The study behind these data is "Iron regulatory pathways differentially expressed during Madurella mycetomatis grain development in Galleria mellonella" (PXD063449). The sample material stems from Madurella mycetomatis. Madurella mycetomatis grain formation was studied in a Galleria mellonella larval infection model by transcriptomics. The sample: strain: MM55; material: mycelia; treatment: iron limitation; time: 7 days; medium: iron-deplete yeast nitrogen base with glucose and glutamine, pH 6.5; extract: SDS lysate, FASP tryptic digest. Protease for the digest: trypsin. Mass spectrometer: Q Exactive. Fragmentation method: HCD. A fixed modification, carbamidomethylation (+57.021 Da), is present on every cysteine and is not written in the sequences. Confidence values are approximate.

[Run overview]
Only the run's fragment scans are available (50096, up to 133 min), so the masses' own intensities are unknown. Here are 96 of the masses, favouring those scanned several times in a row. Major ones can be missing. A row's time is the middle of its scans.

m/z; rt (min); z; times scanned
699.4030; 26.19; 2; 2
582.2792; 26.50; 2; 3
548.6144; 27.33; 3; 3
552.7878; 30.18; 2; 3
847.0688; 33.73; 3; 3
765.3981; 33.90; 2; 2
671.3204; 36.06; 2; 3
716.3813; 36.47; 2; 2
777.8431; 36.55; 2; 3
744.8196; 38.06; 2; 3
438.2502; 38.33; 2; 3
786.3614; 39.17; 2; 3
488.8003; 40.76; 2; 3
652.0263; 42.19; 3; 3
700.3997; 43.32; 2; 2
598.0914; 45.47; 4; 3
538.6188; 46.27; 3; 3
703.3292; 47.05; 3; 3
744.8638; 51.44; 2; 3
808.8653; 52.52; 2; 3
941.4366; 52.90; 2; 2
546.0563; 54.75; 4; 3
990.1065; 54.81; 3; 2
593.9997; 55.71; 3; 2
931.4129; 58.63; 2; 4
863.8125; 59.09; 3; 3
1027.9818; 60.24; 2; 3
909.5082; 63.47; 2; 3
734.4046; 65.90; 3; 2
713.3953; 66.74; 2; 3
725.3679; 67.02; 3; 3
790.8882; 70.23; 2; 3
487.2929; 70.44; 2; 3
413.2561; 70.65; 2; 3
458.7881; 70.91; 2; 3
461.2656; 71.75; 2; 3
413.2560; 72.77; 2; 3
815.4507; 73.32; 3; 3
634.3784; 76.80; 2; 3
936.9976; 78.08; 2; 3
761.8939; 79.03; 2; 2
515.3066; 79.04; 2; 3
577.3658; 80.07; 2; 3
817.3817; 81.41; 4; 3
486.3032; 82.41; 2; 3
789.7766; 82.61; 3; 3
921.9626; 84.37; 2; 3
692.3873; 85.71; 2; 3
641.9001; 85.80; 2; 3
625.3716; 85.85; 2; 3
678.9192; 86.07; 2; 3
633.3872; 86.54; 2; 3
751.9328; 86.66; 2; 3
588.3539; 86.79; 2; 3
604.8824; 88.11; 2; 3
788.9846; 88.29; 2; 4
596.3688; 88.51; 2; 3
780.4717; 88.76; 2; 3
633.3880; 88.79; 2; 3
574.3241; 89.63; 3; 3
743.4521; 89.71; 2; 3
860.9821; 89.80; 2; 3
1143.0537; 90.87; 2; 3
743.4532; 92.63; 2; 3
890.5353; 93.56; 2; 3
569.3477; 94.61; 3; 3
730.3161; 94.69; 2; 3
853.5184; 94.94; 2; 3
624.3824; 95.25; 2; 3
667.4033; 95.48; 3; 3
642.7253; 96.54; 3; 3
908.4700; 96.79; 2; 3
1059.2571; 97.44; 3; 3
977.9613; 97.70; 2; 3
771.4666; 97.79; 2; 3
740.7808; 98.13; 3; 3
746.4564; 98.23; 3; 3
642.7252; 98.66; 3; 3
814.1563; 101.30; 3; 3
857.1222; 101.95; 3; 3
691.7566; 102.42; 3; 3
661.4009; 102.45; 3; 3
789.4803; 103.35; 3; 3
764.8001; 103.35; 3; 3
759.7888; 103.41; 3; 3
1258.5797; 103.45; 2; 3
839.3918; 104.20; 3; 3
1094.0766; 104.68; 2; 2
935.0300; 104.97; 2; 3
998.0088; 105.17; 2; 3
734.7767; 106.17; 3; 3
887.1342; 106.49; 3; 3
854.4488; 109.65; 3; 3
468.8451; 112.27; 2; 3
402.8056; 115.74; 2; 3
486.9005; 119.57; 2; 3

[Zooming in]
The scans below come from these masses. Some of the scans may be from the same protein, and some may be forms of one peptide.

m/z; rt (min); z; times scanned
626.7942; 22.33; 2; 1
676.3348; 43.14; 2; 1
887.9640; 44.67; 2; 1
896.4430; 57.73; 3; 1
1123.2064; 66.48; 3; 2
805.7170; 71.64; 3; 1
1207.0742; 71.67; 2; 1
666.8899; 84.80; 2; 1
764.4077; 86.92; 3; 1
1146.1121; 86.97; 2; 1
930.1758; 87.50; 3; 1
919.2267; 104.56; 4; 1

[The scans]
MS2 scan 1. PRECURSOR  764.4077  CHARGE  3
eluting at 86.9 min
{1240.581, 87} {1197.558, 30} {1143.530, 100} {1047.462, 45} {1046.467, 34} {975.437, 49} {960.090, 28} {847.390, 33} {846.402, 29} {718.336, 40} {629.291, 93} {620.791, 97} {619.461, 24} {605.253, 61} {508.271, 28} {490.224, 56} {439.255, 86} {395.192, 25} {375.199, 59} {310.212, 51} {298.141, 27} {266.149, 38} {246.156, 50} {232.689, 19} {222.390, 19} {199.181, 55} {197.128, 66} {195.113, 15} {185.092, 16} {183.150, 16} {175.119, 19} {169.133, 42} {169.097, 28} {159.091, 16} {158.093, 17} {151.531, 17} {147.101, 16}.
Top candidate: LIPVLESVLSPPAEQLDDEAR (99%)
Ion assignments: y1-NH3 = 158.093, int. PA = 169.097, int. PV-CO = 169.133, y1 = 175.119, int. SP = 185.092, int. PP = 195.113, int. PV = 197.128, a2 = 199.181, y2 = 246.156, int. PPA = 266.149, int. PAE = 298.141, int. IPV = 310.212, y3 = 375.199, int. PPAE = 395.192, int. PVLE = 439.255, y4 = 490.224, y5 = 605.253, y11 2+ = 620.791, y6 = 718.336, y7 = 846.402, y8 = 975.437, y9 = 1046.467, y9 iso1 = 1047.462, y10 = 1143.530, y11 = 1240.581

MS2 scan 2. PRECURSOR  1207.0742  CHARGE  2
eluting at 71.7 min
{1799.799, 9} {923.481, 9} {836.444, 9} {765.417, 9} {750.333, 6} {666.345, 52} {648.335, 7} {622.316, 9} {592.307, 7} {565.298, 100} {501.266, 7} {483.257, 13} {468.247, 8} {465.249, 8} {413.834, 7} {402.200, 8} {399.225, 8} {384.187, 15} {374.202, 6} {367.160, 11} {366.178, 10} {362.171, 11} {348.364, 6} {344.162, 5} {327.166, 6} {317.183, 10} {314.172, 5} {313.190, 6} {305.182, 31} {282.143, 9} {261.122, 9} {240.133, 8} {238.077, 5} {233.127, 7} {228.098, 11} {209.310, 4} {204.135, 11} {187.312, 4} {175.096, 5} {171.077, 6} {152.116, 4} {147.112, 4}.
Top candidate: STGVGVIAECAANMESAVTPYTGK (99%)
Ion assignments: y1 = 147.112, b2-H2O = 171.077, y2 = 204.135, b3-H2O = 228.098, int. PY-CO = 233.127, int. PY = 261.122, y3 = 305.182, int. GVGV = 313.190, int. IAE = 314.172, b4-H2O = 327.166, int. TPY-H2O = 344.162, int. TPY = 362.171, a5 = 374.202, b5-H2O = 384.187, b5 = 402.200, y4 = 468.247, b6-H2O = 483.257, b6 = 501.266, y5 = 565.298, y6-H2O = 648.335, y6 = 666.345, y7 = 765.417, y8 = 836.444, y9 = 923.481, y17 = 1799.799

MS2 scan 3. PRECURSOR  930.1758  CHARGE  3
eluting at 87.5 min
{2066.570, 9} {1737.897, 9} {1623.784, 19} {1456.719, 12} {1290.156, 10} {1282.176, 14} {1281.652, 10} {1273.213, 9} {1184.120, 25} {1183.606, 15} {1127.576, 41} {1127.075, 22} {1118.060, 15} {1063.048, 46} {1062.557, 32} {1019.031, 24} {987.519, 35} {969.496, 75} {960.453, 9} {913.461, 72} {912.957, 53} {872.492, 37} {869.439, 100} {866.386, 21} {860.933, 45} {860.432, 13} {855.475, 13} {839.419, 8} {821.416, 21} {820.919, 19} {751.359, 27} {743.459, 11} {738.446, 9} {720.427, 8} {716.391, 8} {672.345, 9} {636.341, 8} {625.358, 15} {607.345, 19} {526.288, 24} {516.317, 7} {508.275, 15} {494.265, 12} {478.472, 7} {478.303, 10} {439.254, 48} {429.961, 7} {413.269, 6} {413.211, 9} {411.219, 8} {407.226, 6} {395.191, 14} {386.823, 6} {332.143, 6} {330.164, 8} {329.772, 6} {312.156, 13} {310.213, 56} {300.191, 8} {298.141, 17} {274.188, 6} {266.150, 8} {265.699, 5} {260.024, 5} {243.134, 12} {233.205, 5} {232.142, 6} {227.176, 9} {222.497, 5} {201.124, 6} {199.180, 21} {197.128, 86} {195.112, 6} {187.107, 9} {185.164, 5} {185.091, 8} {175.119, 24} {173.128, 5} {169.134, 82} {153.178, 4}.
Relative to scan 1, the neutral mass is about 497.30 Da heavier. Recurring here: that scan's y1. Moved by the same mass, divided by the ion's charge: that scan's y2 to 743.459 (y6 here), y3 to 872.492 (y7 here), y4 to 987.519 (y8 here), y11 to 1737.897 (y15 here), y11 2+ to 869.439 (y15 2+ here).
Top candidate: LIPVLESVLSPPAEQLDDEAREIVR (99%)
Ion assignments: int. PV-CO = 169.134, int. LS-CO = 173.128, y1 = 175.119, int. SP = 185.091, int. SV = 187.107, int. PP = 195.112, int. PV = 197.128, a2 = 199.180, int. LS = 201.124, b2 = 227.176, int. LE = 243.134, int. PPA = 266.150, y2 = 274.188, int. PAE = 298.141, int. SVL = 300.191, int. IPV = 310.213, int. LES-H2O = 312.156, int. LES = 330.164, int. PPAE = 395.191, int. PVLE = 439.254, y8 2+ = 494.265, y4 = 516.317, int. PVLES = 526.288, int. PVLESV = 625.358, y11 2+ = 672.345, y6 = 743.459, y14 2+ = 820.919, y14 2+ iso1 = 821.416, y7-NH3 = 855.475, y15-H2O 2+ = 860.432, y15-NH3 2+ = 860.933, y15 2+ = 869.439, y7 = 872.492, y16 2+ = 912.957, y16 2+ iso1 = 913.461, y17 2+ = 969.496, y8 = 987.519, y18 2+ = 1019.031, y19 2+ = 1062.557, y20-H2O 2+ = 1118.060, y20 2+ = 1127.075, y20 2+ iso1 = 1127.576, y21 2+ = 1183.606, y23 2+ = 1281.652, y14-NH3 = 1623.784, y15 = 1737.897

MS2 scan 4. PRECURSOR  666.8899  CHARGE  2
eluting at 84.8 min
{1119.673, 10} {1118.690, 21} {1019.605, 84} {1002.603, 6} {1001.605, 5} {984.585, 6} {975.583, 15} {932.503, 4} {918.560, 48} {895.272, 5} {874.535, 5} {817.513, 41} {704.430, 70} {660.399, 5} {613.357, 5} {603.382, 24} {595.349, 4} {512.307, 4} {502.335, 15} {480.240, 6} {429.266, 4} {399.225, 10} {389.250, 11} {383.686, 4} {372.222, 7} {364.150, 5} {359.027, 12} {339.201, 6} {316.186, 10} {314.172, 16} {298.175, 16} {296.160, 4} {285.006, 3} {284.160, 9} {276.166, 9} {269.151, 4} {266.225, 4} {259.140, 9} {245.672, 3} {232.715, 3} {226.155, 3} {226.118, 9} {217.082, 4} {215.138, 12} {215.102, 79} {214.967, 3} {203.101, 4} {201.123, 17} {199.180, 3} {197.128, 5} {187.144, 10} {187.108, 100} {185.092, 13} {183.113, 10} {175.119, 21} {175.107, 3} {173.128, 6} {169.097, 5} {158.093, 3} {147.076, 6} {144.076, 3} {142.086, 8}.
Top candidate: DVVTTLTTIITR (99%)
Ion assignments: y1-NH3 = 158.093, int. VT-CO = 173.128, int. TT-CO = 175.107, y1 = 175.119, int. VT-H2O = 183.113, int. TT-H2O = 185.092, a2 = 187.108, int. TL-CO = 187.144, int. TL-H2O = 197.128, int. VT = 201.123, int. TT = 203.101, b2 = 215.102, int. TL = 215.138, y2-NH3 = 259.140, y2 = 276.166, b3-H2O = 296.160, int. TTL-H2O = 298.175, b3 = 314.172, int. TTL = 316.186, y3-NH3 = 372.222, y3 = 389.250, y4 = 502.335, y5 = 603.382, y6 = 704.430, y7 = 817.513, y8 = 918.560, y9-H2O = 1001.605, y9-H2O iso1 = 1002.603, y9 = 1019.605

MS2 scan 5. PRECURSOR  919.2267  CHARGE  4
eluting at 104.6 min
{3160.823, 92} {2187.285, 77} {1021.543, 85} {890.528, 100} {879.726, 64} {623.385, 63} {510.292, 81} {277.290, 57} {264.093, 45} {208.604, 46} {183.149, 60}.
Top candidate: VPIAEVLPAMVDLLPLKDDYEENSPVYECLLK via the M+1 peak (60%)
Ion assignments: b5 = 510.292, b9 = 890.528, y8 = 1021.543

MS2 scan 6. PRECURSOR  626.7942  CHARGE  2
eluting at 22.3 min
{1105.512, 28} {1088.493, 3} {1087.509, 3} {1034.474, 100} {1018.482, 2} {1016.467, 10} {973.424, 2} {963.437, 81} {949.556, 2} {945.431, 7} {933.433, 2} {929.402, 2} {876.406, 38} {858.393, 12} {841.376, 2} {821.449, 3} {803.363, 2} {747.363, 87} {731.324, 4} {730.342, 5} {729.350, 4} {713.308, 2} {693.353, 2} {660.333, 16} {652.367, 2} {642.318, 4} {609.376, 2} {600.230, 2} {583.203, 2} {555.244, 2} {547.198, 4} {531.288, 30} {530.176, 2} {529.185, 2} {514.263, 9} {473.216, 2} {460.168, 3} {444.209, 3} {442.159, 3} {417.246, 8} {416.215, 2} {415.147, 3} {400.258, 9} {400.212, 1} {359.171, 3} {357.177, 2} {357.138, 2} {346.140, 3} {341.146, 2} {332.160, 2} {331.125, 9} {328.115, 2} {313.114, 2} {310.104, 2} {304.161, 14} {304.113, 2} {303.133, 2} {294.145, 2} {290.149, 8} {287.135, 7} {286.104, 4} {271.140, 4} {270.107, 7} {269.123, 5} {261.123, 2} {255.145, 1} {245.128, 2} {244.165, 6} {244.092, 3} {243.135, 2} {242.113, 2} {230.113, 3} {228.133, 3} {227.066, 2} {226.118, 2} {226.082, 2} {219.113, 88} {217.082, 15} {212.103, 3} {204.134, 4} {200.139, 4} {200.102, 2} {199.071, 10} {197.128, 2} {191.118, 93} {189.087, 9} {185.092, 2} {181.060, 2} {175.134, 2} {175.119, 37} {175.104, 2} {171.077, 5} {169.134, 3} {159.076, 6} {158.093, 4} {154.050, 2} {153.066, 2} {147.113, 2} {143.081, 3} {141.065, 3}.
Top candidate: FAASESENIER (99%)
Ion assignments: int. AS-H2O = 141.065, int. AA = 143.081, y1-NH3 = 158.093, int. AS = 159.076, y1 = 175.119, int. SE-CO = 189.087, a2 = 191.118, int. SE-H2O = 199.071, int. NI-CO = 200.139, int. AAS-H2O = 212.103, int. SE = 217.082, b2 = 219.113, int. EN-H2O = 226.082, int. NI = 228.133, int. AAS = 230.113, int. IE = 243.135, int. EN = 244.092, int. SES-H2O = 286.104, y2-NH3 = 287.135, b3 = 290.149, int. SES = 304.113, y2 = 304.161, int. SEN-H2O = 313.114, int. SEN = 331.125, int. ENI = 357.177, b4-H2O = 359.171, y3 = 417.246, int. SENI = 444.209, int. ESEN = 460.168, y8-H2O 2+ = 473.216, y4-NH3 = 514.263, y4 = 531.288, y5-H2O = 642.318, y5 = 660.333, y6-H2O = 729.350, y6-NH3 = 730.342, y6 = 747.363, y7-H2O = 858.393, y7 = 876.406, y8-H2O = 945.431, y8 = 963.437, y9-H2O = 1016.467, y9 = 1034.474, y10-H2O = 1087.509, y10-NH3 = 1088.493, y10 = 1105.512

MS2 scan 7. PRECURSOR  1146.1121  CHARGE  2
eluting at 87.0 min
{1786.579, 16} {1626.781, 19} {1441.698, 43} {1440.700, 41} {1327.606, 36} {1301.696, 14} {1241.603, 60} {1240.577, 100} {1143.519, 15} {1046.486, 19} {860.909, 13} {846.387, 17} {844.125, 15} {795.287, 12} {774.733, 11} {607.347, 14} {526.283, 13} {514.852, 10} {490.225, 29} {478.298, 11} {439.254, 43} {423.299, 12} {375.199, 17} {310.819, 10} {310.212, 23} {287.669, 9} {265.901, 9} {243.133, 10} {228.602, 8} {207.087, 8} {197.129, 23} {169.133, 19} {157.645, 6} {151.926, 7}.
Same neutral mass as scan 1, at another charge and at about the same time. The peaks in common include that scan's y3, y4, y7, y9, y10 and y11.
Top candidate: LIPVLESVLSPPAEQLDDEAR (99%)
Ion assignments: int. PV-CO = 169.133, int. PV = 197.129, int. LE = 243.133, int. IPV = 310.212, y3 = 375.199, b4 = 423.299, int. PVLE = 439.254, y4 = 490.225, int. PVLES = 526.283, y7 = 846.387, y9 = 1046.486, y10 = 1143.519, y11 = 1240.577, y12 = 1327.606, y13 = 1440.700, y13 iso1 = 1441.698, y15 = 1626.781

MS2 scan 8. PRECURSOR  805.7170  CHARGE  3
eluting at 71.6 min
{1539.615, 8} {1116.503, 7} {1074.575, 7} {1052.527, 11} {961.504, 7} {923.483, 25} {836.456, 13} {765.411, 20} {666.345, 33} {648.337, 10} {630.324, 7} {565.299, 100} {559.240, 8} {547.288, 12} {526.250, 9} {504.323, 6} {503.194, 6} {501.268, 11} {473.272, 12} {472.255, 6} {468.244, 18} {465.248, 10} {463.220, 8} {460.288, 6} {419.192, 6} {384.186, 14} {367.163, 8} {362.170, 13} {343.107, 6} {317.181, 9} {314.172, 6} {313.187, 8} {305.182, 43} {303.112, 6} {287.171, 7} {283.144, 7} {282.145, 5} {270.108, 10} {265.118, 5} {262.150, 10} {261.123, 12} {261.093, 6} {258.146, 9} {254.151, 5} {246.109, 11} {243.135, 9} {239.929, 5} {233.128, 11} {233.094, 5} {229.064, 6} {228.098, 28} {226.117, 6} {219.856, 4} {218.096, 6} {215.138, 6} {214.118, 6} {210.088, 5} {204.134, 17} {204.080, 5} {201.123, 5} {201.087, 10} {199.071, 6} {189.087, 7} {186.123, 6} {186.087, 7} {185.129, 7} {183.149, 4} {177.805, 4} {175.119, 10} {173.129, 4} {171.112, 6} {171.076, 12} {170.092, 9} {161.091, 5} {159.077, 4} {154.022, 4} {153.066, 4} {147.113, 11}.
Top candidate: STGVGVIAECAANMESAVTPYTGK via the M+2 peak (90%); STGVGVIAECAAN(deam)MESAVTPYTGK via the M+1 peak (10%)
The extra dalton could be deamidation or an isotope peak.
Ion assignments for the leading candidate: y1 = 147.113, int. TG = 159.077, a2 = 161.091, b2-H2O = 171.076, int. AV = 171.112, int. VT-CO = 173.129, int. IA = 185.129, int. AN = 186.087, y2-H2O = 186.123, b2 = 189.087, int. AE = 201.087, int. VT = 201.123, y2 = 204.134, int. GVG = 214.118, b3-H2O = 228.098, int. ME-CO = 233.094, int. PY-CO = 233.128, b3 = 246.109, int. TGV = 258.146, int. ME = 261.093, int. PY = 261.123, int. YT = 265.118, y3-H2O = 287.171, int. CAA = 303.112, y3 = 305.182, int. GVGV = 313.187, int. IAE = 314.172, int. TPY = 362.170, b5-H2O = 384.186, int. PYTG = 419.192, int. TPYT = 463.220, y4 = 468.244, a6 = 473.272, b6 = 501.268, y5-H2O = 547.288, y5 = 565.299, y6-H2O = 648.337, y6 = 666.345, y7 = 765.411, y8 = 836.456, y9 = 923.483, y10 = 1052.527

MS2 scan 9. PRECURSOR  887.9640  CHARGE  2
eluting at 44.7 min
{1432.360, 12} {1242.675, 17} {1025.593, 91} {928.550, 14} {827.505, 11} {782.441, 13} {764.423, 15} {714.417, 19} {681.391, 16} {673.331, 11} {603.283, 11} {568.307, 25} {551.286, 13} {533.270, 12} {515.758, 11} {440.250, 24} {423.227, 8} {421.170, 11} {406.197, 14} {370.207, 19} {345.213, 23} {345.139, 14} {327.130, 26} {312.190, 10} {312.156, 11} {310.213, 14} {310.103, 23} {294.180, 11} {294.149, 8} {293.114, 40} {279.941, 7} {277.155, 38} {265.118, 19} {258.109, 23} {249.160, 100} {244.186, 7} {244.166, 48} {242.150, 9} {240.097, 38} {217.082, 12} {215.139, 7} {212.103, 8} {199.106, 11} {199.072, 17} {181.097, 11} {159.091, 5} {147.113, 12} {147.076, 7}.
Top candidate: LYEQSEPTIQQLTPK (99%)
Ion assignments: y1 = 147.113, int. PT-H2O = 181.097, int. SE-H2O = 199.072, int. PT = 199.106, int. TI = 215.139, int. SE = 217.082, int. EQ-H2O = 240.097, int. IQ = 242.150, y2 = 244.166, a2 = 249.160, int. EQ = 258.109, int. YE-CO = 265.118, b2 = 277.155, int. YE = 293.114, int. PTI-H2O = 294.180, int. PTI = 312.190, int. EQS-H2O = 327.130, int. EQS = 345.139, y3 = 345.213, int. IQQ = 370.207, b3 = 406.197, int. YEQ = 421.170, int. PTIQ = 440.250, int. PTIQQ = 568.307, b5-H2O = 603.283, int. PTIQQL = 681.391, y6 = 714.417, y7 = 827.505, y8 = 928.550, y9 = 1025.593

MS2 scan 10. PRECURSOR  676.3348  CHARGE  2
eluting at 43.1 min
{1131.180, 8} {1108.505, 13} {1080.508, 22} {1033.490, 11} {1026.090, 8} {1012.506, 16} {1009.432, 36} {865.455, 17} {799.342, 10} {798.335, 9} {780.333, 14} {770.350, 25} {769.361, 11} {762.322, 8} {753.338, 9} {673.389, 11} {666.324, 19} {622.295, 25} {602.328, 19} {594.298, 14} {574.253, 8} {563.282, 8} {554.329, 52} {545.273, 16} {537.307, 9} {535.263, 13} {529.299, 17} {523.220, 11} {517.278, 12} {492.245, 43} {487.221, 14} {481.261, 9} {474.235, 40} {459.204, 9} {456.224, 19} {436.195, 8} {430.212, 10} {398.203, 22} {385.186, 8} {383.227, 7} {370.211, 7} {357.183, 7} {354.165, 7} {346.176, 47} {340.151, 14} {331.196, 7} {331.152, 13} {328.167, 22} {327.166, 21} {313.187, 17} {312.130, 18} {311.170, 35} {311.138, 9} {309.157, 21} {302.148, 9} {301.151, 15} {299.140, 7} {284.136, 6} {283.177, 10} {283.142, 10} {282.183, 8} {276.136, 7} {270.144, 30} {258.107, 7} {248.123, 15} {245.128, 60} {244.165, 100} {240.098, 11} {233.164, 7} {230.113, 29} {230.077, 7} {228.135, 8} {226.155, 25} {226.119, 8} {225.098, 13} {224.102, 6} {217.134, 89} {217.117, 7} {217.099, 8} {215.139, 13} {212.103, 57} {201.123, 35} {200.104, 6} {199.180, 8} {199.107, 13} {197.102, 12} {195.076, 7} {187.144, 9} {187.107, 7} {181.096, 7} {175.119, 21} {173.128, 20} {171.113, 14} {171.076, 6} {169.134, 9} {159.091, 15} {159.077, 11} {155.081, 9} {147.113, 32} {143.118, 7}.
Top candidate: (pyro)-QDLFSSHPNVPK (99%)
Ion assignments: y1 = 147.113, y2-H2O = 226.155, y2 = 244.165, b3 = 340.151, b4 = 487.221, y5-NH3 = 537.307, y5 = 554.329, b5 = 574.253, a7 = 770.350, b7-H2O = 780.333, b7 = 798.335, y8 = 865.455, b9 = 1009.432, y9 = 1012.506, a10 = 1080.508, b10 = 1108.505

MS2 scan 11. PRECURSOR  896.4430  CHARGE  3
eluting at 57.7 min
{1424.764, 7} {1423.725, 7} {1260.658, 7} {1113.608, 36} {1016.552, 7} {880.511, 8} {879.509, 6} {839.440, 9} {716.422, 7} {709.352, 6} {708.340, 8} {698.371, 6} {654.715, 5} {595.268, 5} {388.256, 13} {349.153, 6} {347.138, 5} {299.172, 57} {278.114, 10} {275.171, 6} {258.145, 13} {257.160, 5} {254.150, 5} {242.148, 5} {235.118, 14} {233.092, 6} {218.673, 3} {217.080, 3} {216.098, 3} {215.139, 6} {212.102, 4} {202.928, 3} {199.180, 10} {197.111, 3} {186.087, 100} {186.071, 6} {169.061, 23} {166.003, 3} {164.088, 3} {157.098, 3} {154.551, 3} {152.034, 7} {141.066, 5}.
Top candidate: GQLIYNSTDGNTYFPHYNTILQK (90%)
Ion assignments: b2-NH3 = 169.061, b2 = 186.087, int. TI = 215.139, int. NT = 216.098, int. TD = 217.080, int. PH = 235.118, int. QL = 242.148, y2-H2O = 257.160, y2-NH3 = 258.145, y2 = 275.171, int. YN = 278.114, b3 = 299.172, y3 = 388.256, y6 = 716.422, y7 = 879.509, y8 = 1016.552, y9 = 1113.608, y10 = 1260.658, y11 = 1423.725

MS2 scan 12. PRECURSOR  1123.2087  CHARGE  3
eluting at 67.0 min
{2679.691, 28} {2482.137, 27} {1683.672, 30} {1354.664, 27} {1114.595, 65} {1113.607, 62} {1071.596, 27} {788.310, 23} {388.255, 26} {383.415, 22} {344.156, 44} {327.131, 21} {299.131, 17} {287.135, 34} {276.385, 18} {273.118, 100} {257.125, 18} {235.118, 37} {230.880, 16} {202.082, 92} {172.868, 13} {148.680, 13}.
Top candidate: SNAAYATGQLIYNSTDGNTYFPHYNTILQK via the M+2 peak (55%)
Ion assignments: b2 = 202.082, int. PH = 235.118, int. NAA = 257.125, b3 = 273.118, int. TGQ = 287.135, b4-NH3 = 327.131, b4 = 344.156, y3 = 388.255, y9 = 1113.607

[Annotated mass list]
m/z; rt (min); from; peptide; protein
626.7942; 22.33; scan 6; FAASESENIER; Importin subunit beta-4 (A0A175WGT3)
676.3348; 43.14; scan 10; (pyro)-QDLFSSHPNVPK; Importin subunit beta-4 (A0A175WGT3)
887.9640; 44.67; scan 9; LYEQSEPTIQQLTPK; Importin subunit beta-4 (A0A175WGT3)
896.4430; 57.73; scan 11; GQLIYNSTDGNTYFPHYNTILQK; Importin subunit beta-4 (A0A175WGT3)
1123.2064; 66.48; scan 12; SNAAYATGQLIYNSTDGNTYFPHYNTILQK via the M+2 peak (uncertain); Importin subunit beta-4 (A0A175WGT3), if the peptide is right
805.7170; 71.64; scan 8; STGVGVIAECAANMESAVTPYTGK via the M+2 peak; Importin subunit beta-4 (A0A175WGT3)
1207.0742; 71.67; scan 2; STGVGVIAECAANMESAVTPYTGK; Importin subunit beta-4 (A0A175WGT3)
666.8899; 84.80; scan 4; DVVTTLTTIITR; Importin subunit beta-4 (A0A175WGT3)
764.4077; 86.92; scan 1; LIPVLESVLSPPAEQLDDEAR; Importin subunit beta-4 (A0A175WGT3)
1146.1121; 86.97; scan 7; LIPVLESVLSPPAEQLDDEAR; Importin subunit beta-4 (A0A175WGT3)
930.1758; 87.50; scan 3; LIPVLESVLSPPAEQLDDEAREIVR; Importin subunit beta-4 (A0A175WGT3)
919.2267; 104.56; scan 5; VPIAEVLPAMVDLLPLKDDYEENSPVYECLLK via the M+1 peak (uncertain); Importin subunit beta-4 (A0A175WGT3), if the peptide is right

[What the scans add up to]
- Scans 1, 2, 3, 4, 6, 7, 8, 9, 10 and 11: 8 peptides of Importin subunit beta-4 (MMYC01_200851, A0A175WGT3). These scans cover residues 815-826, 886-920, 945-967, 1030-1069 and 1080-1091 of its 1096 residues. Scans 5 and 12 may belong here too.